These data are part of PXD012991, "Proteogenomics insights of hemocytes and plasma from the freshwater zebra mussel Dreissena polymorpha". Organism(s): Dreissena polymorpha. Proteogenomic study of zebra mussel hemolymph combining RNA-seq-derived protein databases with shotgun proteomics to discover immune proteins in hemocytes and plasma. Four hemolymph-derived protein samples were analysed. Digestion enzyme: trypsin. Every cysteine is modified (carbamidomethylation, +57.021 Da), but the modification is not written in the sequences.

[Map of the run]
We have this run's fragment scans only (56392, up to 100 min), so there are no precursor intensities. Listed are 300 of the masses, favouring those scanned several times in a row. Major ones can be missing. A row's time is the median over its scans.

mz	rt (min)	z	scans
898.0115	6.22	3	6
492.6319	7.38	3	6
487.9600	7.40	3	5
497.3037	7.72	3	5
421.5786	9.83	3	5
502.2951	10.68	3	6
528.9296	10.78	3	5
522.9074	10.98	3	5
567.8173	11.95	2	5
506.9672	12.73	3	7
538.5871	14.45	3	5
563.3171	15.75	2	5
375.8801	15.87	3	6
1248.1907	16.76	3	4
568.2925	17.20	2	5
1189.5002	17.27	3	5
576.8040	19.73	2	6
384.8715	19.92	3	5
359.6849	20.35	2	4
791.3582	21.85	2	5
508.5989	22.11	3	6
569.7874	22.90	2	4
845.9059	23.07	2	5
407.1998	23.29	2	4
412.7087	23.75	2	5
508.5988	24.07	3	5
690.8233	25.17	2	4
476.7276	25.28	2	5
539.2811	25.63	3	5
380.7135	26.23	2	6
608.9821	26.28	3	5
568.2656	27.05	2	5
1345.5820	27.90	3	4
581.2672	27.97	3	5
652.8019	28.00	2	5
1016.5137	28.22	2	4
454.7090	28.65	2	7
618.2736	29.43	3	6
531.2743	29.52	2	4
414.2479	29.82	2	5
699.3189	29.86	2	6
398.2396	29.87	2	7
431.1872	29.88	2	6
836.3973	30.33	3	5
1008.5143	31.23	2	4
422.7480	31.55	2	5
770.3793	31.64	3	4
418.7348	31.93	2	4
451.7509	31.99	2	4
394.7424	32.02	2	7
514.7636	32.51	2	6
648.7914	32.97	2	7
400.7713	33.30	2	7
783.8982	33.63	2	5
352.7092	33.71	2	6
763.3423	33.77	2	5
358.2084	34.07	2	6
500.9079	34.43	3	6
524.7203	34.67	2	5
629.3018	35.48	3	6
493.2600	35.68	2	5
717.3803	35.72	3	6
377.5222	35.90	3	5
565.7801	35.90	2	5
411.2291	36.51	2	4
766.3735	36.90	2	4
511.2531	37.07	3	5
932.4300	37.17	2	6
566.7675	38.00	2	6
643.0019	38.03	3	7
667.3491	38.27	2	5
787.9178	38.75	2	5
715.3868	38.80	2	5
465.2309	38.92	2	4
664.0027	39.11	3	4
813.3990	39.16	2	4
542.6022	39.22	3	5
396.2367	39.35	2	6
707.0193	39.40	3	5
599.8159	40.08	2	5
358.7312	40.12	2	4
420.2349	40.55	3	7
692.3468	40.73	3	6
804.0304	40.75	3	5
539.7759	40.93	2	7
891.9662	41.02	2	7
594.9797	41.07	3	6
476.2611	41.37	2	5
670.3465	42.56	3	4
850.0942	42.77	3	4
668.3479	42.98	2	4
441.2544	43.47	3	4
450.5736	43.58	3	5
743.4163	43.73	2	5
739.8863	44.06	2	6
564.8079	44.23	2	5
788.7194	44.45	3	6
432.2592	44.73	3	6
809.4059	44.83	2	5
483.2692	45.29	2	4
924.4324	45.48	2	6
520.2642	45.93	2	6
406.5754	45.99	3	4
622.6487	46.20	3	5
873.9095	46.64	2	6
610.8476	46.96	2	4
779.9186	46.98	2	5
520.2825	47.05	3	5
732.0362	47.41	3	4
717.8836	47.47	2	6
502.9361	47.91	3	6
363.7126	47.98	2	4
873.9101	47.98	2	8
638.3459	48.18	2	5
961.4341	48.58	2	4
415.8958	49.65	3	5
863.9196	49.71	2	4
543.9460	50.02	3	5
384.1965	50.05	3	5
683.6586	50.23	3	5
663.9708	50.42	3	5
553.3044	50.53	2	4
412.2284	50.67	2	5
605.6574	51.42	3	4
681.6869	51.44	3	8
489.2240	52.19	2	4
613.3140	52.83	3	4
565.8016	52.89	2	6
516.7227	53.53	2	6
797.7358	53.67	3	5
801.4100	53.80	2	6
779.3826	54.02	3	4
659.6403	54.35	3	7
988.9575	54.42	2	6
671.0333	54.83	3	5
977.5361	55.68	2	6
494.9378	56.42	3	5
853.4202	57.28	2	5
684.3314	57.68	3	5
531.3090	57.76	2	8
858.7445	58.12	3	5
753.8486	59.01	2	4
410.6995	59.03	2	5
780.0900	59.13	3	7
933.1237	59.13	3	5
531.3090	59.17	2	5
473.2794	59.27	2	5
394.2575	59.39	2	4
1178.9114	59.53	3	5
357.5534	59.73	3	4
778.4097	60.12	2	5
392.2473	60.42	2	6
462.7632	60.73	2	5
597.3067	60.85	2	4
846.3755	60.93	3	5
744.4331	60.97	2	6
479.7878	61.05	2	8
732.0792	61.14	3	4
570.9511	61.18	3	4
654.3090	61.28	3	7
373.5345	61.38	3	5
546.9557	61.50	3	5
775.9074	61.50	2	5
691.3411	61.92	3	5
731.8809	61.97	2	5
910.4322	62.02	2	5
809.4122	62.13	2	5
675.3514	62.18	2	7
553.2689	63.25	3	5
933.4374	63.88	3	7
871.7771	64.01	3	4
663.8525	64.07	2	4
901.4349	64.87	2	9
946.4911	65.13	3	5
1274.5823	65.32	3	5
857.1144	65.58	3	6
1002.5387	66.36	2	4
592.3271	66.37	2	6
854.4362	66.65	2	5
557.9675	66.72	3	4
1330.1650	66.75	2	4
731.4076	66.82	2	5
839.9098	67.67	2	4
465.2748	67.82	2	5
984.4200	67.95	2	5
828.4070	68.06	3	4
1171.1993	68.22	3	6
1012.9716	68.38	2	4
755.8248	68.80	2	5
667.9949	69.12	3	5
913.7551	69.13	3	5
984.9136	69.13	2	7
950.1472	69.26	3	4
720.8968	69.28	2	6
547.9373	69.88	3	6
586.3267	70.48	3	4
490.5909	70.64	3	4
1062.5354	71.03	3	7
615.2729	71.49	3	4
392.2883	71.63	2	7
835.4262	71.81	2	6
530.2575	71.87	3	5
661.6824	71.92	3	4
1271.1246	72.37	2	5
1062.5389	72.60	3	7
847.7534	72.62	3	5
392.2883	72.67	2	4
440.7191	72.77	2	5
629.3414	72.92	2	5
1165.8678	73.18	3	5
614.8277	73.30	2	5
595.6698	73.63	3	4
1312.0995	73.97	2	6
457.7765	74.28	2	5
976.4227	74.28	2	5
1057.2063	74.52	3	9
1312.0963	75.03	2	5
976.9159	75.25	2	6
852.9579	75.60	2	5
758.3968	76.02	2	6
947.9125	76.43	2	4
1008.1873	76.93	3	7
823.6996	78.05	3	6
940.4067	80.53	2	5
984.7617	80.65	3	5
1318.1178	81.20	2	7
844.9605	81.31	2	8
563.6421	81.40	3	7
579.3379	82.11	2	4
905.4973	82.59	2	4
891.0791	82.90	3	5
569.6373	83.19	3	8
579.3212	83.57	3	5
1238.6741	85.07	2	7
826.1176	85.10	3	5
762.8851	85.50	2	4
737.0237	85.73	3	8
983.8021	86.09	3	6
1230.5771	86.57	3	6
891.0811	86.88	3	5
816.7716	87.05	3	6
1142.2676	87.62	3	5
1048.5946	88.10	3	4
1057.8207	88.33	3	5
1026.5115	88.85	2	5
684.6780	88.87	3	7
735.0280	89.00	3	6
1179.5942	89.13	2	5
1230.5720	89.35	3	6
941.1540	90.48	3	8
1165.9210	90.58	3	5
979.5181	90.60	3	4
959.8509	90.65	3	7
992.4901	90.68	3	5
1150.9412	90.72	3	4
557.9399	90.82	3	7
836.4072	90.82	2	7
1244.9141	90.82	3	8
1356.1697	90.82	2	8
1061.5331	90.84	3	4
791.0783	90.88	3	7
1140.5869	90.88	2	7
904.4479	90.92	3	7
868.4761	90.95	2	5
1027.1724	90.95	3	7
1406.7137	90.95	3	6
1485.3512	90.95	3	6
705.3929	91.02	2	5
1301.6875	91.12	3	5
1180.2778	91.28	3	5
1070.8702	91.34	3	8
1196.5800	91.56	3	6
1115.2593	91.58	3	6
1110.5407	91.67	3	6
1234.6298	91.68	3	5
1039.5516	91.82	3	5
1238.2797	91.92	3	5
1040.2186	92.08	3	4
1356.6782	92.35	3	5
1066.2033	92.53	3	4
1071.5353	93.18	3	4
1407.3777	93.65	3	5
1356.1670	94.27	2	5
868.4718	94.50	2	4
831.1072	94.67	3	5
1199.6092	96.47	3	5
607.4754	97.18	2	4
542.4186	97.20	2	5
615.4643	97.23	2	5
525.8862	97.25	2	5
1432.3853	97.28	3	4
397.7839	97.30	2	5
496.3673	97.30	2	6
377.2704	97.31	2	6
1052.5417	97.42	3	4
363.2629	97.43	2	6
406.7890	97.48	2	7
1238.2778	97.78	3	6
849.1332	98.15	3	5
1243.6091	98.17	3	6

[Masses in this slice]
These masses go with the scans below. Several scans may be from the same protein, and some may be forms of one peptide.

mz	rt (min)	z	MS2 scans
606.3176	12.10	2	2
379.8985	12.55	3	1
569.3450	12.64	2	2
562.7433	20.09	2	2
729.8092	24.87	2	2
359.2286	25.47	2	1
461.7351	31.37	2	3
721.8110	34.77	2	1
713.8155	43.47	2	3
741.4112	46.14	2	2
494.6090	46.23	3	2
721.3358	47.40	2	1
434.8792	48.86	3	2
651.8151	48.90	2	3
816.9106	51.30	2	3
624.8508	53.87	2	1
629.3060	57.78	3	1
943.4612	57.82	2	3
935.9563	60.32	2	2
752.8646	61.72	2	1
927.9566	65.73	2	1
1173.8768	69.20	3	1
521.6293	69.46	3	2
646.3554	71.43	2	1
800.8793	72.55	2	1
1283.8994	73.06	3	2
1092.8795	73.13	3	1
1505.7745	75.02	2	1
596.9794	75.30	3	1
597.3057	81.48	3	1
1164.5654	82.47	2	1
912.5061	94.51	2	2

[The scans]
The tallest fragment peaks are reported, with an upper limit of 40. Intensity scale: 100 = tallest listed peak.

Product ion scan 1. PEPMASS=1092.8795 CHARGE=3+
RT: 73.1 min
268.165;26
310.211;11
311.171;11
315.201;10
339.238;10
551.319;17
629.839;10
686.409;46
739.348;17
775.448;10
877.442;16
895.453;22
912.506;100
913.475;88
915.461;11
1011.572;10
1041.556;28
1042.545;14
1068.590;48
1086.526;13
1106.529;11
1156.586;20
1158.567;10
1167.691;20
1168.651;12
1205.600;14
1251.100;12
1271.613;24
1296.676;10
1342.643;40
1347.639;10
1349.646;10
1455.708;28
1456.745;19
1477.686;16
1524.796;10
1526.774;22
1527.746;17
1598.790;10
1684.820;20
First choice: EQSPKEPVPNVSDGTSVDLEVGVPEPLVETK as its M+1 isotope
Match probability: 70%
Lower-ranked matches: EQSPKEPVPN[Deamidated]VSDGTSVDLEVGVPEPLVETK (20%)
Deamidation and a 13C precursor both add about 1 Da.
Source protein: Ras GTPase-activating-like protein IQGAP1 (DPMN_106592, A0A9D4K591)
Matched peaks under the best match: y_6 686.409, y_8 912.506, y_9 1011.572, y_10 1068.590, y_14 1524.796, b_8 895.453, b_10 1106.529, b_11 1205.600, b_8-H2O 877.442, int. PLV 310.211, int. VPN 311.171, int. PKEPV 551.319

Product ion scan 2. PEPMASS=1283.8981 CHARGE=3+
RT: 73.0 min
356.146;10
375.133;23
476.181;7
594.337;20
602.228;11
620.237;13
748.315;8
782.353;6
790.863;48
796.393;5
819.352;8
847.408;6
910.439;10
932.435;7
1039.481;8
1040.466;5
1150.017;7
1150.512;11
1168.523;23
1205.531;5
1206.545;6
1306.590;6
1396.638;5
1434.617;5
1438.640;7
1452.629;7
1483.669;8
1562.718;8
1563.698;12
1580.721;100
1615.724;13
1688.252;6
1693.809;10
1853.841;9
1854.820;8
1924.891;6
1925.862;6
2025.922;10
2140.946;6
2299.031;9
First choice: CVDTGSPEETYQALSADTACIPSLDEENSDRYQK
Match probability: 99%
Source protein: Ras GTPase-activating-like protein IQGAP1 (DPMN_106592, A0A9D4K591)
Matched peaks: y_4 594.337, y_6 796.393, y_7 910.439, y_8 1039.481, y_9 1168.523, y_11 1396.638, y_12 1483.669, y_13 1580.721, y_13²⁺ 790.863, y_14 1693.809, y_14²⁺ 847.408, y_15 1853.841, y_16 1924.891, y_17 2025.922, y_18 2140.946, y_20 2299.031, y_20²⁺ 1150.017, y_21²⁺ 1206.545, y_28²⁺ 1615.724, b_3 375.133, b_4 476.181, b_6 620.237, y_9-H2O 1150.512, y_13-H2O 1562.718, y_13-NH3 1563.698, y_13-NH3²⁺ 782.353, b_6-H2O 602.228, int. PEE 356.146, int. PEETYQ 748.315

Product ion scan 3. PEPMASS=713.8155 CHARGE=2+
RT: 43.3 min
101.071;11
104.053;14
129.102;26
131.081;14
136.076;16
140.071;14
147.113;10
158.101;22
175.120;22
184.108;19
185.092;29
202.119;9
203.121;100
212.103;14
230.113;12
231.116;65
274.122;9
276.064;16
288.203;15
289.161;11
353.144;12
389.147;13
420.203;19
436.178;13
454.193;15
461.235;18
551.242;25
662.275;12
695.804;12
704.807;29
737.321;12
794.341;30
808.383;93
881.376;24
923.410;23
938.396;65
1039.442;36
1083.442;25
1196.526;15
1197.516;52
First choice: QTGTTGSGWMMNR
Match probability: 99%
Source protein: Ras GTPase-activating-like protein IQGAP1 (DPMN_106592, A0A9D4K591)
Matched peaks: y_1 175.120, y_2 289.161, y_3 420.203, y_4 551.242, y_5 737.321, y_6 794.341, y_7 881.376, y_8 938.396, y_9 1039.442, y_11 1197.516, b_2 230.113, b_2-H2O 212.103, a_1 101.071, a_2 202.119, precursor-H2O²⁺ 704.807, imm(M) 104.053

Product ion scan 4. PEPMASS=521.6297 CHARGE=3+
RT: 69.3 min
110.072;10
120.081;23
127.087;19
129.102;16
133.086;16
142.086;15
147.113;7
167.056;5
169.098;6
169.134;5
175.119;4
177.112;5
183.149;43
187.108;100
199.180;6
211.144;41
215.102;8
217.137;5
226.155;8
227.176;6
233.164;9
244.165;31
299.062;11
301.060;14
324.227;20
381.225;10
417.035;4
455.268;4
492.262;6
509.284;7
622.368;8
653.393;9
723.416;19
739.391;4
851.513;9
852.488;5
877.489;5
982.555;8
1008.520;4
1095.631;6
First choice: not identified

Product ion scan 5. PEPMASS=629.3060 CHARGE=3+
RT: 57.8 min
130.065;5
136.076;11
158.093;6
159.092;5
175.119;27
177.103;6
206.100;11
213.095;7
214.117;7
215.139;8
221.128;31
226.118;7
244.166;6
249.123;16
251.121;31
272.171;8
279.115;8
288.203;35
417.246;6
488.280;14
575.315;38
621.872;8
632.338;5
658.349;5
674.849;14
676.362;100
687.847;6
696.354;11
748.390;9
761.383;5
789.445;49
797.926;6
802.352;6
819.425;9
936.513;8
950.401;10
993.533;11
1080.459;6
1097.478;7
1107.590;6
First choice: MFDKEQNGFITSAELR
Match probability: 99%
Source protein: EF-hand domain-containing protein (DPMN_078217, A0A9D4BQB1)
Matched peaks: y_1 175.119, y_2 288.203, y_3 417.246, y_4 488.280, y_5 575.315, y_6 676.362, y_7 789.445, y_8 936.513, y_9 993.533, y_10 1107.590, b_2 279.115, b_8 950.401, b_9 1097.478, y_1-NH3 158.093, y_6-H2O 658.349, a_2 251.121, int. IT 215.139

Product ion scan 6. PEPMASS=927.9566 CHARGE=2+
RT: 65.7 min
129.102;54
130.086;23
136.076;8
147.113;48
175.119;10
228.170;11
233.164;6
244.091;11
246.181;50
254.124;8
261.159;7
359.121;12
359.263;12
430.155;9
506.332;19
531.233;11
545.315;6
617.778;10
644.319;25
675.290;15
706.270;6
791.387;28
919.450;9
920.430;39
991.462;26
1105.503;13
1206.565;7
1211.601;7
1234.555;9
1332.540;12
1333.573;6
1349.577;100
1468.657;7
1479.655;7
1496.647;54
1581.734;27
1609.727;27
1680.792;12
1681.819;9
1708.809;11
First choice: NREMLFEANEDFIVK
Match probability: 99%
Source protein: Ras GTPase-activating-like protein IQGAP1 (DPMN_106592, A0A9D4K591)
Matched peaks: y_1 147.113, y_2 246.181, y_3 359.263, y_4 506.332, y_10 1211.601, b_4 531.233, b_5 644.319, b_6 791.387, b_7 920.430, b_8 991.462, b_9 1105.503, b_10 1234.555, b_10²⁺ 617.778, b_11 1349.577, b_11²⁺ 675.290, b_12 1496.647, b_13 1609.727, b_14 1708.809, y_1-H2O 129.102, y_1-NH3 130.086, y_2-H2O 228.170, b_2-NH3 254.124, b_11-NH3 1332.540, a_12 1468.657, a_13 1581.734, a_14 1680.792, precursor-NH3²⁺ 919.450, int. LF-CO 233.164, int. NE 244.091, int. LF 261.159, int. NED 359.121, int. ANED 430.155

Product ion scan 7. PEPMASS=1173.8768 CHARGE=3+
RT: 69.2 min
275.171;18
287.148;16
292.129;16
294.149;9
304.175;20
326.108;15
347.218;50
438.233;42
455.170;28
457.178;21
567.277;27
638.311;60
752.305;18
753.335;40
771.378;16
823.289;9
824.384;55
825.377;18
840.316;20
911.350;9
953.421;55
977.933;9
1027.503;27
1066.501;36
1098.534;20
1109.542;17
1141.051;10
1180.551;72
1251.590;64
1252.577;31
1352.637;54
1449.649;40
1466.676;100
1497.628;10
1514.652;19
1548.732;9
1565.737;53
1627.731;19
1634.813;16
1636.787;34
First choice: NNNNGEDVALDKDDIQQAVNTANLEADAEYQK
Match probability: 99%
Source protein: Ras GTPase-activating-like protein IQGAP1 (DPMN_106592, A0A9D4K591)
Matched peaks: y_2 275.171, y_3 438.233, y_4 567.277, y_5 638.311, y_6 753.335, y_7 824.384, y_8 953.421, y_9 1066.501, y_10 1180.551, y_11 1251.590, y_12 1352.637, y_13 1466.676, y_14 1565.737, y_15 1636.787, b_4 457.178, b_14 1514.652, b_15 1627.731, b_18²⁺ 977.933, y_13-NH3 1449.649, y_14-NH3 1548.732, b_3-NH3 326.108, b_8-NH3 840.316, b_9-NH3 911.350, b_14-NH3 1497.628, int. YQ 292.129

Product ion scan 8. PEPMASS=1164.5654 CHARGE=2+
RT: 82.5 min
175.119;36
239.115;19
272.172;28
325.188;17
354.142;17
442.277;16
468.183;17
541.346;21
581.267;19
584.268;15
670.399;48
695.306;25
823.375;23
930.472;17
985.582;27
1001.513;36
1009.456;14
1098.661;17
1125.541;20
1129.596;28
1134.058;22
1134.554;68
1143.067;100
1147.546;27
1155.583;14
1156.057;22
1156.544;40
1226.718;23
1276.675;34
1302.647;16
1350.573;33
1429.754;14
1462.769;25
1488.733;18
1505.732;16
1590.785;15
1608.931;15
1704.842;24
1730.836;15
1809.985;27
First choice: HTDNLNQWFK[Carbamyl]AMEEVGLPR
Match probability: 70%
Lower-ranked matches: anything else (30%)
Source protein: Ras GTPase-activating-like protein IQGAP1 (DPMN_106592, A0A9D4K591), if the peptide is right
Matched peaks: y_1 175.119, y_2 272.172, y_4 442.277, y_5 541.346, y_6 670.399, y_8 930.472, y_9 1001.513, b_2 239.115, b_3 354.142, b_4 468.183, b_5 581.267, b_6 695.306, b_7 823.375, b_8 1009.456, y_10-NH3 1155.583, y_11-NH3 1302.647, y_12-NH3 1488.733, y_14-NH3 1730.836, precursor-NH3²⁺ 1156.057

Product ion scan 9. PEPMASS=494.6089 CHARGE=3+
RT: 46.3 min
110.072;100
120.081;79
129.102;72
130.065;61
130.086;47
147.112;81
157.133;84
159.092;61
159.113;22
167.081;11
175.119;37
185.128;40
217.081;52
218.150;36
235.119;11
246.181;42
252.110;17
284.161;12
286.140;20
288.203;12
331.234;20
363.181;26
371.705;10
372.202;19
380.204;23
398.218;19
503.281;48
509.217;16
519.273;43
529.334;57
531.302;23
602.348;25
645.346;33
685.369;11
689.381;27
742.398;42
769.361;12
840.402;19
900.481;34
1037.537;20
First choice: LAFLHNQEPSVVK
Match probability: 99%
Source protein: Ras GTPase-activating-like protein IQGAP1 (DPMN_106592, A0A9D4K591)
Matched peaks: y_1 147.112, y_2 246.181, y_5 529.334, y_8 900.481, y_9 1037.537, y_9²⁺ 519.273, b_2 185.128, y_1-H2O 129.102, y_1-NH3 130.086, a_2 157.133, int. HN 252.110, int. PSV 284.161, int. FLH 398.218, imm(H) 110.072, imm(F) 120.081

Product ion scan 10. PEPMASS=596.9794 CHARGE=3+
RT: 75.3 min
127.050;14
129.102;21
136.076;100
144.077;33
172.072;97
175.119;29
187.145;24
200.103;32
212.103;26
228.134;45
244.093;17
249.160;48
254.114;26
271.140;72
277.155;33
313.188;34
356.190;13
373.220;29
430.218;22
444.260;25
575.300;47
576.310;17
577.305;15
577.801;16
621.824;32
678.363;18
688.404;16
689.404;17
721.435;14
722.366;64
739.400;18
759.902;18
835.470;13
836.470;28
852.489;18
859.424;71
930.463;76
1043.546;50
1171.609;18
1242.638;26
First choice: NGVYLAQLAHFMAPTR
Match probability: 99%
Source protein: Ras GTPase-activating-like protein IQGAP1 (DPMN_106592, A0A9D4K591)
Matched peaks: y_1 175.119, y_3 373.220, y_4 444.260, y_5 575.300, y_6 722.366, y_7 859.424, y_7²⁺ 430.218, y_8 930.463, y_9 1043.546, y_10 1171.609, y_11 1242.638, y_11²⁺ 621.824, y_12²⁺ 678.363, y_13²⁺ 759.902, b_2 172.072, b_3 271.140, y_3-NH3 356.190, y_10-H2O²⁺ 577.305, b_3-NH3 254.114, a_2 144.077, int. AQ 200.103, int. YL-CO 249.160, int. YL 277.155, int. LAQ 313.188, imm(Y) 136.076

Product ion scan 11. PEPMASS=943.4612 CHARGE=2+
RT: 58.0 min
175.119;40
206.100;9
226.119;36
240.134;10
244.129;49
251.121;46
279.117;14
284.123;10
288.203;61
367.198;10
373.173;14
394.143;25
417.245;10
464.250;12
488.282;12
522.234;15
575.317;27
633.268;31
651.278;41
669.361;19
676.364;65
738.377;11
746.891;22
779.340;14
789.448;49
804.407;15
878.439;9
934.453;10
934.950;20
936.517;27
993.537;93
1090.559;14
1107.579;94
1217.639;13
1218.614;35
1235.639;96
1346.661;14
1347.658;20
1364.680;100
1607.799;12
Same neutral mass as scan 5, in a different charge state and at about the same time. The peaks in common include that scan's y_3, y_4, y_5, y_6, y_7, y_8, y_9 and y_10.
First choice: MFDKEQNGFITSAELR
Match probability: 99%
Source protein: EF-hand domain-containing protein (DPMN_078217, A0A9D4BQB1)
Matched peaks: y_1 175.119, y_2 288.203, y_3 417.245, y_4 488.282, y_5 575.317, y_6 676.364, y_7 789.448, y_8 936.517, y_9 993.537, y_10 1107.579, y_11 1235.639, y_12 1364.680, y_13²⁺ 746.891, y_14 1607.799, y_14²⁺ 804.407, b_2 279.117, b_3 394.143, b_4 522.234, b_5 651.278, b_6 779.340, y_10-NH3 1090.559, y_11-H2O 1217.639, y_11-NH3 1218.614, y_12-H2O 1346.661, y_12-NH3 1347.658, y_13-NH3²⁺ 738.377, b_5-H2O 633.268, a_2 251.121, precursor-H2O²⁺ 934.453, precursor-NH3²⁺ 934.950, int. DK 244.129, int. DKE 373.173

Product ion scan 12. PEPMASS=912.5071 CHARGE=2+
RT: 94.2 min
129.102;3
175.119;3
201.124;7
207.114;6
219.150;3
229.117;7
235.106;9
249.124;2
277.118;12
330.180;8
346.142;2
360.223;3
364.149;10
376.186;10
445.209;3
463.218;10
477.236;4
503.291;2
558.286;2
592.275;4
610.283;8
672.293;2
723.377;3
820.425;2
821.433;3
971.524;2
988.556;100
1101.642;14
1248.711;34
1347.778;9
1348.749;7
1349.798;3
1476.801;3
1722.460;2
First choice: ISFEVFLPIFQTINR
Match probability: 99%
Source protein: EF-hand domain-containing protein (DPMN_078217, A0A9D4BQB1)
Matched peaks: y_1 175.119, y_4 503.291, y_8 988.556, y_9 1101.642, y_10 1248.711, y_11 1347.778, b_2 201.124, b_4 477.236, b_6 723.377, y_8-NH3 971.524, b_3-H2O 330.180, b_5-H2O 558.286, int. SF-CO 207.114, int. EV 229.117, int. SF 235.106, int. FE-CO 249.124, int. FE 277.118, int. SFE-H2O 346.142, int. SFE 364.149, int. FEV 376.186, int. SFEV 463.218

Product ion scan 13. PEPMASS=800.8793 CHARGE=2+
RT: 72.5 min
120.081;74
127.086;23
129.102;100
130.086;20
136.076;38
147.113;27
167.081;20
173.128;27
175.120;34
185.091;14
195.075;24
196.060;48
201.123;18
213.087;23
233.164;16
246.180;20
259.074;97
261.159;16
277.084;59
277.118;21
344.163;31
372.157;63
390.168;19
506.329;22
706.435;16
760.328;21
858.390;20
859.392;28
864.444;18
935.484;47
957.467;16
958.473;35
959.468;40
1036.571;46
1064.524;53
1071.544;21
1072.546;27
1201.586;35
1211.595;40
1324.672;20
Relative to scan 6, the neutral mass is about 254.15 Da lighter. The peaks in common include scan 6's y_1, y_2, y_4 and y_10. Shifted by that mass: scan 6's b_4 to 277.084 (b_2 here), b_5 to 390.168 (b_3 here).
First choice: EM[Oxidation]LFEANEDFIVK
Match probability: 99%
Source protein: Ras GTPase-activating-like protein IQGAP1 (DPMN_106592, A0A9D4K591)
Matched peaks: y_1 147.113, y_2 246.180, y_4 506.329, y_7 864.444, y_8 935.484, y_9 1064.524, y_10 1211.595, y_11 1324.672, b_2 277.084, b_3 390.168, y_1-H2O 129.102, y_1-NH3 130.086, b_2-CH4SO 213.087, b_2-H2O 259.074, b_3-H2O 372.157, int. LF-CO 233.164, int. LF 261.159, int. FE 277.118, imm(F) 120.081

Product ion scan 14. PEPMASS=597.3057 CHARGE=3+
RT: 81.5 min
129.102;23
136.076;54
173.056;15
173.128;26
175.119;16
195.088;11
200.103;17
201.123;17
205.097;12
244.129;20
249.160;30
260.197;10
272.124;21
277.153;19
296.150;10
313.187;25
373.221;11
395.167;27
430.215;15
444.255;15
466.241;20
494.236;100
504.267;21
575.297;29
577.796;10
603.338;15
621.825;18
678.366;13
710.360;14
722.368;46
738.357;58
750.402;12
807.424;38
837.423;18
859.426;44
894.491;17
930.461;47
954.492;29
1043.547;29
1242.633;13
Relative to scan 10, the neutral mass is about 0.98 Da heavier. Shared peaks include scan 10's y_6, y_7, y_7²⁺, y_8, y_9, y_11, y_11²⁺ and y_12²⁺. Moved by the same mass: that scan's b_2 to 173.056, b_3 to 272.124.
First choice: N[Deamidated]GVYLAQLAHFMAPTR
Match probability: 95%
Source protein: Ras GTPase-activating-like protein IQGAP1 (DPMN_106592, A0A9D4K591)
Matched peaks: y_1 175.119, y_3 373.221, y_4 444.255, y_5 575.297, y_6 722.368, y_7 859.426, y_7²⁺ 430.215, y_8 930.461, y_9 1043.547, y_11 1242.633, y_11²⁺ 621.825, y_12²⁺ 678.366, b_2 173.056, b_3 272.124, y_10-NH3²⁺ 577.796, a_3 244.129, int. AQ 200.103, int. YL-CO 249.160, int. YL 277.153, int. LAQ 313.187, imm(Y) 136.076

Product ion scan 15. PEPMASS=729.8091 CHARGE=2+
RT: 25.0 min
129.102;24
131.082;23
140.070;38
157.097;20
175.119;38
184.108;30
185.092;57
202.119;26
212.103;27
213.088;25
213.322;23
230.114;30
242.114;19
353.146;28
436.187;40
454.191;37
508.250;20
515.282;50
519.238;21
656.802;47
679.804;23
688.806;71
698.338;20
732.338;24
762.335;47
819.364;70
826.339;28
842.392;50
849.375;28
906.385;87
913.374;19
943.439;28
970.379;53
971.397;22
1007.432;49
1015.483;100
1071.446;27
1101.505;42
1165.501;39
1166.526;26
Against scan 3, the neutral mass is about 31.99 Da heavier. Recurring here: that scan's b_2 and y_1. Moved by the same mass: that scan's y_6 to 826.339, y_7 to 913.374, y_8 to 970.379, y_9 to 1071.446.
First choice: QTGTTGSGWM[Oxidation]M[Oxidation]NR
Match probability: 99%
Source protein: Ras GTPase-activating-like protein IQGAP1 (DPMN_106592, A0A9D4K591)
Matched peaks: y_1 175.119, y_6 826.339, y_7 913.374, y_8 970.379, y_9 1071.446, b_2 230.114, y_4-CH4SO 519.238, y_6-CH4SO 762.335, y_7-CH4SO 849.375, b_2-H2O 212.103, b_2-NH3 213.088, a_2 202.119

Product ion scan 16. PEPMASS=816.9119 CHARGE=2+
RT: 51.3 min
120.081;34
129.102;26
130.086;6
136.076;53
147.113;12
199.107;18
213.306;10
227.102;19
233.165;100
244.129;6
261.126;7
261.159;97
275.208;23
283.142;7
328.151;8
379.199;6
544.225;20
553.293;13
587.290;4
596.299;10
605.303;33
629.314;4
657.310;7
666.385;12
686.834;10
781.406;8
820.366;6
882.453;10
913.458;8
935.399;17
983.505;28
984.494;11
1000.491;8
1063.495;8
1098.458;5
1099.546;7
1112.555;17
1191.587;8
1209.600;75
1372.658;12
First choice: IFYPETTDIYDKK
Match probability: 99%
Source protein: Ras GTPase-activating-like protein IQGAP1 (DPMN_106592, A0A9D4K591)
Matched peaks: y_1 147.113, y_2 275.208, y_4 553.293, y_5 666.385, y_6 781.406, y_7 882.453, y_8 983.505, y_9 1112.555, y_10 1209.600, y_10²⁺ 605.303, y_11 1372.658, y_11²⁺ 686.834, b_2 261.159, y_1-H2O 129.102, y_1-NH3 130.086, y_10-H2O 1191.587, y_10-H2O²⁺ 596.299, a_2 233.165, int. PE-CO 199.107, int. PE 227.102, int. DK 244.129, int. PET 328.151, int. PETTD 544.225, int. PETTDI 657.310, imm(F) 120.081, imm(Y) 136.076

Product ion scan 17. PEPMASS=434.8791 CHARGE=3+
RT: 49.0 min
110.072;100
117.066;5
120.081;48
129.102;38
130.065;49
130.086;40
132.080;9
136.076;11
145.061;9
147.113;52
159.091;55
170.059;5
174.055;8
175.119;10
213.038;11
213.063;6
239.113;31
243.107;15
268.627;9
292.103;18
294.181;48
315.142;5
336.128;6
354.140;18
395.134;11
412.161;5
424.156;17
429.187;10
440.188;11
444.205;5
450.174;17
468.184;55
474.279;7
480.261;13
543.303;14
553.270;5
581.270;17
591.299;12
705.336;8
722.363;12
First choice: HTDNLNQWFK
Match probability: 99%
Source protein: Ras GTPase-activating-like protein IQGAP1 (DPMN_106592, A0A9D4K591)
Matched peaks: y_1 147.113, y_2 294.181, y_3 480.261, y_5 722.363, b_2 239.113, b_3 354.140, b_4 468.184, b_5 581.270, y_1-H2O 129.102, y_1-NH3 130.086, y_5-NH3 705.336, b_3-H2O 336.128, b_4-H2O 450.174, a_4 440.188, a_5 553.270, int. NQ 243.107, int. NQW 429.187, int. TDNL 444.205, imm(H) 110.072, imm(F) 120.081, imm(W) 159.091

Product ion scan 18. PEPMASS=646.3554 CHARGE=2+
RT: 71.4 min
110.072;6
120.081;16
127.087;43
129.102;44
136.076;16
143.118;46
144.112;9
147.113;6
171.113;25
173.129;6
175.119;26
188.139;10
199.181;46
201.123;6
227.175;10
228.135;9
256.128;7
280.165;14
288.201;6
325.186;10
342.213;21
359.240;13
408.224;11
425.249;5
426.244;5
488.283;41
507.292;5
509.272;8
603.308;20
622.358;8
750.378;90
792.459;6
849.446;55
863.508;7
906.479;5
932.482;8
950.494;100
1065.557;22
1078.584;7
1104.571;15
First choice: GLK[Carbamyl]TVFDEAIR
Match probability: 90%
Source protein: Uncharacterized protein (DPMN_034736, A0A9D4M814)
Matched peaks: y_1 175.119, y_2 288.201, y_3 359.240, y_4 488.283, y_5 603.308, y_6 750.378, y_7 849.446, y_8 950.494, b_2 171.113, b_3 342.213, y_8-H2O 932.482, y_9-NH3 1104.571, b_3-NH3 325.186, b_4-H2O 425.249, a_2 143.118, int. TV-CO 173.129, int. TV 201.123, imm(F) 120.081

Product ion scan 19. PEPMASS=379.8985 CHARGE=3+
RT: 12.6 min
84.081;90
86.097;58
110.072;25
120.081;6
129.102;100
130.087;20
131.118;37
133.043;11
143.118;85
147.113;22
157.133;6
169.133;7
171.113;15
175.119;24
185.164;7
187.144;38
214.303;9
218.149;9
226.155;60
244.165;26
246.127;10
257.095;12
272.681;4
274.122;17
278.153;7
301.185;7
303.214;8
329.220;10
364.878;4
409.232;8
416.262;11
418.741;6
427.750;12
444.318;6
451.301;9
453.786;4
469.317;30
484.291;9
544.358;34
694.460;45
First choice: AVLCPKPKPK
Match probability: 99%
Source protein: a variant or close relative of Uncharacterized protein (DPMN_034736, A0A9D4M814)
Matched peaks: y_1 147.113, y_2 244.165, y_4 469.317, y_6 694.460, y_7²⁺ 427.750, y_8²⁺ 484.291, b_2 171.113, y_1-H2O 129.102, y_1-NH3 130.087, y_2-H2O 226.155, y_4-H2O 451.301, a_2 143.118, imm(K-NH3) 84.081, imm(L/I) 86.097, imm(C(cam)) 133.043

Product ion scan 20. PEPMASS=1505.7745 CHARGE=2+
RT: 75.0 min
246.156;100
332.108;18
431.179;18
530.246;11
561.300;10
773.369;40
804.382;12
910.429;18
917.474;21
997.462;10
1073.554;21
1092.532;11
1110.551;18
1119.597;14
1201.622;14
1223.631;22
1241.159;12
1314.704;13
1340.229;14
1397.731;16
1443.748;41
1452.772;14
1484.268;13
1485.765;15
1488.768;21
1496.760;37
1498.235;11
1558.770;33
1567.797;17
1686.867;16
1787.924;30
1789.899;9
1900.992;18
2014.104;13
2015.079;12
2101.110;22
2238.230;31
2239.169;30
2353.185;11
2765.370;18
First choice: TDDVVKDHSLLTKDEIQGVLNEVTDAR
Match probability: 99%
Source protein: Ras GTPase-activating-like protein IQGAP1 (DPMN_106592, A0A9D4K591)
Matched peaks: y_2 246.156, y_5 561.300, y_7 804.382, y_8 917.474, y_10 1073.554, y_11 1201.622, y_12 1314.704, y_13 1443.748, y_14 1558.770, y_15 1686.867, y_16 1787.924, y_17 1900.992, y_18 2014.104, y_19 2101.110, y_20²⁺ 1119.597, y_21 2353.185, y_22²⁺ 1241.159, y_24²⁺ 1340.229, y_25²⁺ 1397.731, b_3 332.108, b_4 431.179, b_5 530.246, b_7 773.369, b_8 910.429, b_9 997.462, b_10 1110.551, b_11 1223.631, b_13 1452.772, b_14 1567.797, b_25 2765.370, b_10-H2O 1092.532, precursor-H2O²⁺ 1496.760

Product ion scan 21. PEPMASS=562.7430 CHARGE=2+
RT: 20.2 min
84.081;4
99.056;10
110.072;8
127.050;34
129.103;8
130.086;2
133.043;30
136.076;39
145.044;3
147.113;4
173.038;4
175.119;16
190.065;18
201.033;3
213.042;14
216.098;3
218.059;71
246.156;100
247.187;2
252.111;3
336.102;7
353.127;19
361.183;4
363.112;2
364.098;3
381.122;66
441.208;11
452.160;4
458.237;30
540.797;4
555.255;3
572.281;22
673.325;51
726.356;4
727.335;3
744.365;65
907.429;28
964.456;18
First choice: CGYATNPDAR
Match probability: 99%
Source protein: EF-hand domain-containing protein (DPMN_078217, A0A9D4BQB1)
Matched peaks: y_1 175.119, y_2 246.156, y_3 361.183, y_4 458.237, y_5 572.281, y_6 673.325, y_7 744.365, y_8 907.429, y_9 964.456, b_2 218.059, b_3 381.122, b_4 452.160, y_4-NH3 441.208, y_5-NH3 555.255, y_7-H2O 726.356, y_7-NH3 727.335, b_3-H2O 363.112, a_1 133.043, a_2 190.065, a_3 353.127, int. TN 216.098, imm(Y) 136.076

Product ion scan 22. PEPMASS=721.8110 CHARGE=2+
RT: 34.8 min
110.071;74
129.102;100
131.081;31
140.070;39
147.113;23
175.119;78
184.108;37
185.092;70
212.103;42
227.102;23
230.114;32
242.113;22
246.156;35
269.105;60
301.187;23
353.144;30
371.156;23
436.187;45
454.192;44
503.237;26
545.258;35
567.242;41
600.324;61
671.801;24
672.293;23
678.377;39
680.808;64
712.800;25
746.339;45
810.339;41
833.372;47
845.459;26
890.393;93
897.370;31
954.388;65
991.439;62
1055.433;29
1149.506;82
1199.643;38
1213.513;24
Relative to scan 15, the neutral mass is about 16.00 Da lighter. The peaks in common include scan 15's b_2 and y_1. Moved by the same mass: that scan's y_6 to 810.339, y_7 to 897.370, y_8 to 954.388, y_9 to 1055.433.
First choice: QTGTTGSGWMM[Oxidation]NR
Match probability: 50%
Lower-ranked matches: QTGTTGSGWM[Oxidation]MNR (45%)
The site of the modification is ambiguous.
Source protein: Ras GTPase-activating-like protein IQGAP1 (DPMN_106592, A0A9D4K591)
Matched peaks under the best match: y_1 175.119, y_4 567.242, y_6 810.339, y_7 897.370, y_8 954.388, y_9 1055.433, y_11 1213.513, b_2 230.114, y_4-CH4SO 503.237, y_6-CH4SO 746.339, y_7-CH4SO 833.372, y_8-CH4SO 890.393, y_9-CH4SO 991.439, y_11-CH4SO 1149.506, b_2-H2O 212.103, b_4-NH3 371.156, b_8-H2O 672.293, precursor-H2O²⁺ 712.800

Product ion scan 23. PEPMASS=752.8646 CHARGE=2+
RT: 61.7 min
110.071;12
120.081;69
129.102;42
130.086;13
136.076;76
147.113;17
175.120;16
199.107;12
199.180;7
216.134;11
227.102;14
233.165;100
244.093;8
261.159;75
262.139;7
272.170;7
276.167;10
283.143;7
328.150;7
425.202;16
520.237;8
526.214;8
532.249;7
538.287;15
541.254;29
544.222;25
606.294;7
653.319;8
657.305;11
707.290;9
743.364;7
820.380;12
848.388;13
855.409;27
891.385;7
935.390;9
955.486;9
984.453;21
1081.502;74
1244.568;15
Relative to scan 16, this peptide measures about 128.09 Da lighter. Shared peaks include scan 16's b_2 and y_1. Shifted by that mass: scan 16's y_4 to 425.202 (y_3 here), y_5 to 538.287 (y_4 here), y_6 to 653.319 (y_5 here), y_8 to 855.409 (y_7 here), y_9 to 984.453 (y_8 here).
First choice: IFYPETTDIYDK
Match probability: 99%
Source protein: Ras GTPase-activating-like protein IQGAP1 (DPMN_106592, A0A9D4K591)
Matched peaks: y_1 147.113, y_2 262.139, y_3 425.202, y_4 538.287, y_5 653.319, y_7 855.409, y_8 984.453, y_9 1081.502, y_9²⁺ 541.254, y_10 1244.568, b_2 261.159, y_1-H2O 129.102, y_1-NH3 130.086, y_9-H2O²⁺ 532.249, a_2 233.165, int. PE-CO 199.107, int. PE 227.102, int. PET 328.150, int. PETTD 544.222, int. PETTDI 657.305, imm(F) 120.081, imm(Y) 136.076

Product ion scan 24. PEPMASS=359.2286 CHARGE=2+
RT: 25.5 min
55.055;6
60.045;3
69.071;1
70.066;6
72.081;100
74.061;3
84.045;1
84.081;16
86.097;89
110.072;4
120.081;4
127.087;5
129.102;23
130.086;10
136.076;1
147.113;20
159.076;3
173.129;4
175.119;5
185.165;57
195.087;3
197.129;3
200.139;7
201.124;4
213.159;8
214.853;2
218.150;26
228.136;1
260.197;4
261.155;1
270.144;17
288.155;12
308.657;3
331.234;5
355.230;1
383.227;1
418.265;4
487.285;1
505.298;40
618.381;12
First choice: VLSSIAK
Match probability: 98%
Source protein: Ras GTPase-activating-like protein IQGAP1 (DPMN_106592, A0A9D4K591)
Matched peaks: y_1 147.113, y_2 218.150, y_3 331.234, y_4 418.265, y_5 505.298, y_6 618.381, b_2 213.159, y_1-H2O 129.102, y_1-NH3 130.086, y_2-H2O 200.139, y_2-NH3 201.124, y_5-H2O 487.285, a_2 185.165, int. LSS-H2O 270.144, int. LSS 288.155, imm(S) 60.045, imm(V) 72.081, imm(K-NH3) 84.081, imm(L/I) 86.097

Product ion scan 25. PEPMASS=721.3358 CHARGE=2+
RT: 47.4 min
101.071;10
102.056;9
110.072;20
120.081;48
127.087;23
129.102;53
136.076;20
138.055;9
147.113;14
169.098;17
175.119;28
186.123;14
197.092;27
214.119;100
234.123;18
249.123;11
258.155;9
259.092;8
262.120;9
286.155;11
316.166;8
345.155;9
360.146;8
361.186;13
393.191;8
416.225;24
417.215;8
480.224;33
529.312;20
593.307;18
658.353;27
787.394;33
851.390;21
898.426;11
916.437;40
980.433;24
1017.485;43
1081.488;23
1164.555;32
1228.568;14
First choice: VNFTEEEISAM[Oxidation]R
Match probability: 99%
Source protein: Ras GTPase-activating-like protein IQGAP1 (DPMN_106592, A0A9D4K591)
Matched peaks: y_1 175.119, y_3 393.191, y_4 480.224, y_5 593.307, y_7 851.390, y_8 980.433, y_9 1081.488, b_2 214.119, b_3 361.186, y_2-CH4SO 258.155, y_4-CH4SO 416.225, y_5-CH4SO 529.312, y_6-CH4SO 658.353, y_7-CH4SO 787.394, y_8-CH4SO 916.437, y_9-CH4SO 1017.485, y_10-CH4SO 1164.555, b_2-NH3 197.092, a_2 186.123, int. NF-CO 234.123, int. FT 249.123, int. EE 259.092, int. NF 262.120, imm(E) 102.056, imm(F) 120.081

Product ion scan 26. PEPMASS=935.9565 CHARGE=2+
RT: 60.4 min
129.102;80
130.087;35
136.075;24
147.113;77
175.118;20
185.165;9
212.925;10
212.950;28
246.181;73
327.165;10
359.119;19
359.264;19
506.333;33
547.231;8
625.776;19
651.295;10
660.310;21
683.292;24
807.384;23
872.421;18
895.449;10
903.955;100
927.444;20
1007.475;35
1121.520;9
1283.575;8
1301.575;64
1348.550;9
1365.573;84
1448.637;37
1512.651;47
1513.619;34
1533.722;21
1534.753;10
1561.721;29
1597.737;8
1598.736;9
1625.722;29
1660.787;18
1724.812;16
Relative to scan 6, this peptide measures about 16.00 Da heavier. The peaks in common include scan 6's y_1, y_2, y_3 and y_4. Shifted by that mass: scan 6's b_4 to 547.231, b_5 to 660.310, b_6 to 807.384, b_8 to 1007.475, b_9 to 1121.520.
First choice: NREM[Oxidation]LFEANEDFIVK
Match probability: 99%
Source protein: Ras GTPase-activating-like protein IQGAP1 (DPMN_106592, A0A9D4K591)
Matched peaks: y_1 147.113, y_2 246.181, y_3 359.264, y_4 506.333, b_4 547.231, b_5 660.310, b_6 807.384, b_8 1007.475, b_9 1121.520, b_10²⁺ 625.776, b_11 1365.573, b_11²⁺ 683.292, b_12 1512.651, b_13 1625.722, b_14 1724.812, y_1-H2O 129.102, y_1-NH3 130.087, b_7-CH4SO 872.421, b_11-CH4SO 1301.575, b_11-NH3 1348.550, b_12-CH4SO 1448.637, b_13-CH4SO 1561.721, b_14-CH4SO 1660.787, a_13 1597.737, precursor-CH4SO²⁺ 903.955, precursor-NH3²⁺ 927.444, int. NED 359.119, a_13+i 1598.736

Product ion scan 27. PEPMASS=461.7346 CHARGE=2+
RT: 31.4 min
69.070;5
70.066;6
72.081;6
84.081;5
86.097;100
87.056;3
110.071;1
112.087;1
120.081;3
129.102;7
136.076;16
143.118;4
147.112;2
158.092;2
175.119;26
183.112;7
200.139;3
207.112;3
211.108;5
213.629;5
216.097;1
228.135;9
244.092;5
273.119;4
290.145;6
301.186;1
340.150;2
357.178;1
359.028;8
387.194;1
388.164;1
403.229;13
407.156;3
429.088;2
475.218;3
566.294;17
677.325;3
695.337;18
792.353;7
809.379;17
First choice: INEYIDR
Match probability: 99%
Source protein: Ras GTPase-activating-like protein IQGAP1 (DPMN_106592, A0A9D4K591)
Matched peaks: y_1 175.119, y_2 290.145, y_3 403.229, y_4 566.294, y_5 695.337, y_6 809.379, b_2 228.135, b_3 357.178, y_1-NH3 158.092, y_2-NH3 273.119, y_5-H2O 677.325, y_6-NH3 792.353, b_2-NH3 211.108, b_3-NH3 340.150, a_2 200.139, int. NE-CO 216.097, int. NE 244.092, int. NEY 407.156, imm(L/I) 86.097, imm(N) 87.056, imm(R-NH3) 112.087, imm(Y) 136.076

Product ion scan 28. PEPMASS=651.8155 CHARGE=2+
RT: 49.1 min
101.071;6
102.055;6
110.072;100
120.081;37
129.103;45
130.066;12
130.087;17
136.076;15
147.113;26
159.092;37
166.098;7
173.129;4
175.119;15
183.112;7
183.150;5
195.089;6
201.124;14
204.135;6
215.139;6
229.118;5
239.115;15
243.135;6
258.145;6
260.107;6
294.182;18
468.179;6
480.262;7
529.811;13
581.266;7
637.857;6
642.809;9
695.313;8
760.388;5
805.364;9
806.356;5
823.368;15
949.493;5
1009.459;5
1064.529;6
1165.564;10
Same neutral mass as scan 17, in a different charge state and at about the same time. Recurring here: that scan's b_2, b_4, b_5, y_1, y_2 and y_3.
First choice: HTDNLNQWFK
Match probability: 99%
Source protein: Ras GTPase-activating-like protein IQGAP1 (DPMN_106592, A0A9D4K591)
Matched peaks: y_1 147.113, y_2 294.182, y_3 480.262, y_7 949.493, y_8 1064.529, y_9 1165.564, b_2 239.115, b_4 468.179, b_5 581.266, b_6 695.313, b_7 823.368, b_8 1009.459, y_1-H2O 129.103, y_1-NH3 130.087, b_7-H2O 805.364, precursor-H2O²⁺ 642.809, imm(Q) 101.071, imm(H) 110.072, imm(F) 120.081, imm(W) 159.092

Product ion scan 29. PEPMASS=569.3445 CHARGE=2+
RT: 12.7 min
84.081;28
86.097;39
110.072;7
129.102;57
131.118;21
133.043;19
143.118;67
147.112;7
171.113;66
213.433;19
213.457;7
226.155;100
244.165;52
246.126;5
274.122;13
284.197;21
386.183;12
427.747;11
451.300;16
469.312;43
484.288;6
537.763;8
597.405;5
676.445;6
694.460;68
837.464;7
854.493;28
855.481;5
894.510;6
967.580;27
Same neutral mass as scan 19, in a different charge state and at about the same time. Shared peaks include that scan's b_2, y_1, y_2, y_4, y_6, y_7²⁺ and y_8²⁺.
First choice: AVLCPKPKPK
Match probability: 99%
Source protein: a variant or close relative of Uncharacterized protein (DPMN_034736, A0A9D4M814)
Matched peaks: y_1 147.112, y_2 244.165, y_4 469.312, y_5 597.405, y_6 694.460, y_7 854.493, y_7²⁺ 427.747, y_8 967.580, y_8²⁺ 484.288, b_2 171.113, b_3 284.197, b_8 894.510, y_1-H2O 129.102, y_2-H2O 226.155, y_4-H2O 451.300, y_7-NH3 837.464, a_2 143.118, int. LC-CO 246.126, int. LC 274.122, int. CPK 386.183, imm(K-NH3) 84.081, imm(L/I) 86.097, imm(C(cam)) 133.043

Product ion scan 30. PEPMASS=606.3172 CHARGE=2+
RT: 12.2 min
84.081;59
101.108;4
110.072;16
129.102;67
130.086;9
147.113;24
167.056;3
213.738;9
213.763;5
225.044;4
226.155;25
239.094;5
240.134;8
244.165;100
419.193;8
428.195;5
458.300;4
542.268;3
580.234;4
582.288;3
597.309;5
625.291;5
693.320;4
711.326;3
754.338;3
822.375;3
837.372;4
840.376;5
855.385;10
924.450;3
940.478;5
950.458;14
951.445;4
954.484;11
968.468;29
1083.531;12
First choice: KEETHETLPK
Match probability: 99%
Source protein: Ras GTPase-activating-like protein IQGAP1 (DPMN_106592, A0A9D4K591)
Matched peaks: y_1 147.113, y_2 244.165, y_4 458.300, y_8 954.484, y_9 1083.531, y_9²⁺ 542.268, b_5 625.291, b_6 754.338, b_7 855.385, b_7²⁺ 428.195, b_8 968.468, y_1-H2O 129.102, y_1-NH3 130.086, y_2-H2O 226.155, b_2-H2O 240.134, b_7-H2O 837.372, b_7-H2O²⁺ 419.193, b_8-H2O 950.458, b_8-NH3 951.445, a_1 101.108, a_8 940.478, precursor-H2O²⁺ 597.309, imm(K-NH3) 84.081, imm(H) 110.072

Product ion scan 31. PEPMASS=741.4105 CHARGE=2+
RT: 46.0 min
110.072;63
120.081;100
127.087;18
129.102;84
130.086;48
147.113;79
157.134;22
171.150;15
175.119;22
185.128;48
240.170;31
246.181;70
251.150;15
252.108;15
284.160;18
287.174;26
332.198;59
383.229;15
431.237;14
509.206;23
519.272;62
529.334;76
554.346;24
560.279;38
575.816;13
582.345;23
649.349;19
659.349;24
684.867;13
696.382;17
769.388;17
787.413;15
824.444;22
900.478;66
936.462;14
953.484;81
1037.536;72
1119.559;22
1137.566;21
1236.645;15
Same neutral mass as scan 9, at another charge and at about the same time. Shared peaks include that scan's b_2, y_1, y_2, y_5, y_8, y_9 and y_9²⁺.
First choice: LAFLHNQEPSVVK
Match probability: 99%
Source protein: Ras GTPase-activating-like protein IQGAP1 (DPMN_106592, A0A9D4K591)
Matched peaks: y_1 147.113, y_2 246.181, y_5 529.334, y_8 900.478, y_9 1037.536, y_9²⁺ 519.272, y_10²⁺ 575.816, y_11²⁺ 649.349, y_12²⁺ 684.867, b_2 185.128, b_3 332.198, b_5 582.345, b_6 696.382, b_7 824.444, b_8 953.484, b_10 1137.566, b_11 1236.645, y_1-H2O 129.102, y_1-NH3 130.086, b_8-NH3 936.462, b_10-H2O 1119.559, b_10-H2O²⁺ 560.279, b_12-H2O²⁺ 659.349, a_2 157.134, a_5 554.346, int. LH 251.150, int. HN 252.108, int. PSV 284.160, int. PSVV 383.229, imm(H) 110.072, imm(F) 120.081

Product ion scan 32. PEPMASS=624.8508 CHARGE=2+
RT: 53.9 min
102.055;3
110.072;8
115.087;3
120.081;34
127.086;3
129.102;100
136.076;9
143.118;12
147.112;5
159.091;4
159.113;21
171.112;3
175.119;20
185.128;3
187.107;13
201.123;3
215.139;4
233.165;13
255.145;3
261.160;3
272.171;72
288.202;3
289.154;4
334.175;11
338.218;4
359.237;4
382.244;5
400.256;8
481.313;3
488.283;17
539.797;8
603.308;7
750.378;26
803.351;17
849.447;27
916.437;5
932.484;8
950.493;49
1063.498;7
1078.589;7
Relative to scan 18, the neutral mass is about 43.01 Da lighter. Shared peaks include scan 18's y_1, y_2, y_3, y_4, y_5, y_6, y_7 and y_8.
First choice: GLKTVFDEAIR
Match probability: 99%
Source protein: Uncharacterized protein (DPMN_034736, A0A9D4M814)
Matched peaks: y_1 175.119, y_2 288.202, y_3 359.237, y_4 488.283, y_5 603.308, y_6 750.378, y_7 849.447, y_8 950.493, y_9 1078.589, y_9²⁺ 539.797, b_2 171.112, b_4 400.256, y_8-H2O 932.484, b_4-H2O 382.244, b_5-H2O 481.313, a_2 143.118, int. AI 185.128, int. TV 201.123, imm(E) 102.055, imm(F) 120.081

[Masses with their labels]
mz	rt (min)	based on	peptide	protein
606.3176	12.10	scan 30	KEETHETLPK	Ras GTPase-activating-like protein IQGAP1 (A0A9D4K591)
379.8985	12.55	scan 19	AVLCPKPKPK	a variant or close relative of Uncharacterized protein (A0A9D4M814)
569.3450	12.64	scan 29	AVLCPKPKPK	a variant or close relative of Uncharacterized protein (A0A9D4M814)
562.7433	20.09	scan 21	CGYATNPDAR	EF-hand domain-containing protein (A0A9D4BQB1)
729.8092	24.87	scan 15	QTGTTGSGWM[Oxidation]M[Oxidation]NR	Ras GTPase-activating-like protein IQGAP1 (A0A9D4K591)
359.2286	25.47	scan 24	VLSSIAK	Ras GTPase-activating-like protein IQGAP1 (A0A9D4K591)
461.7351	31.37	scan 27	INEYIDR	Ras GTPase-activating-like protein IQGAP1 (A0A9D4K591)
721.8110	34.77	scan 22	QTGTTGSGWMM[Oxidation]NR (site uncertain)	Ras GTPase-activating-like protein IQGAP1 (A0A9D4K591)
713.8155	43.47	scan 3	QTGTTGSGWMMNR	Ras GTPase-activating-like protein IQGAP1 (A0A9D4K591)
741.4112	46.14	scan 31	LAFLHNQEPSVVK	Ras GTPase-activating-like protein IQGAP1 (A0A9D4K591)
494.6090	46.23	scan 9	LAFLHNQEPSVVK	Ras GTPase-activating-like protein IQGAP1 (A0A9D4K591)
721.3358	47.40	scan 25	VNFTEEEISAM[Oxidation]R	Ras GTPase-activating-like protein IQGAP1 (A0A9D4K591)
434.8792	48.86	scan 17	HTDNLNQWFK	Ras GTPase-activating-like protein IQGAP1 (A0A9D4K591)
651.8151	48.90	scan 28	HTDNLNQWFK	Ras GTPase-activating-like protein IQGAP1 (A0A9D4K591)
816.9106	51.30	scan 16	IFYPETTDIYDKK	Ras GTPase-activating-like protein IQGAP1 (A0A9D4K591)
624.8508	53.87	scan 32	GLKTVFDEAIR	Uncharacterized protein (A0A9D4M814)
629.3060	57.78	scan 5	MFDKEQNGFITSAELR	EF-hand domain-containing protein (A0A9D4BQB1)
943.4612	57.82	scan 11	MFDKEQNGFITSAELR	EF-hand domain-containing protein (A0A9D4BQB1)
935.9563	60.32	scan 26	NREM[Oxidation]LFEANEDFIVK	Ras GTPase-activating-like protein IQGAP1 (A0A9D4K591)
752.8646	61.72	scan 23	IFYPETTDIYDK	Ras GTPase-activating-like protein IQGAP1 (A0A9D4K591)
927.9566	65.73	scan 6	NREMLFEANEDFIVK	Ras GTPase-activating-like protein IQGAP1 (A0A9D4K591)
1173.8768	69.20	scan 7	NNNNGEDVALDKDDIQQAVNTANLEADAEYQK	Ras GTPase-activating-like protein IQGAP1 (A0A9D4K591)
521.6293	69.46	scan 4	no label	-
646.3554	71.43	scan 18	GLK[Carbamyl]TVFDEAIR	Uncharacterized protein (A0A9D4M814)
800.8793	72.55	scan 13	EM[Oxidation]LFEANEDFIVK	Ras GTPase-activating-like protein IQGAP1 (A0A9D4K591)
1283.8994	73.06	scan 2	CVDTGSPEETYQALSADTACIPSLDEENSDRYQK	Ras GTPase-activating-like protein IQGAP1 (A0A9D4K591)
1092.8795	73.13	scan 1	EQSPKEPVPNVSDGTSVDLEVGVPEPLVETK as its M+1 isotope (uncertain)	Ras GTPase-activating-like protein IQGAP1 (A0A9D4K591)
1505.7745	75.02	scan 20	TDDVVKDHSLLTKDEIQGVLNEVTDAR	Ras GTPase-activating-like protein IQGAP1 (A0A9D4K591)
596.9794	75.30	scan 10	NGVYLAQLAHFMAPTR	Ras GTPase-activating-like protein IQGAP1 (A0A9D4K591)
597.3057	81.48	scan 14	N[Deamidated]GVYLAQLAHFMAPTR	Ras GTPase-activating-like protein IQGAP1 (A0A9D4K591)
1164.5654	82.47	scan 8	HTDNLNQWFK[Carbamyl]AMEEVGLPR (uncertain)	Ras GTPase-activating-like protein IQGAP1 (A0A9D4K591), if the peptide is right
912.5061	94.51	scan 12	ISFEVFLPIFQTINR	EF-hand domain-containing protein (A0A9D4BQB1)

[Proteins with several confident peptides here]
- Scans 1, 2, 3, 6, 7, 9, 10, 13, 14, 15, 16, 17, 20, 22, 23, 24, 25, 26, 27, 28, 30 and 31: 16 peptides of Ras GTPase-activating-like protein IQGAP1 (DPMN_106592, A0A9D4K591). These scans cover residues 29-69, 192-207, 230-239, 249-261, 293-304, 480-511, 578-584, 588-621, 667-673, 799-811, 832-873 and 891-903 of its 1609 residues. Scan 8 may belong here too.
- Scans 5, 11, 12 and 21: 3 peptides of EF-hand domain-containing protein (DPMN_078217, A0A9D4BQB1). These scans cover residues 51-75 and 91-106 of its 147 residues.
- Scans 18, 19, 29 and 32: 2 peptides of Uncharacterized protein (DPMN_034736, A0A9D4M814) or of its close relatives.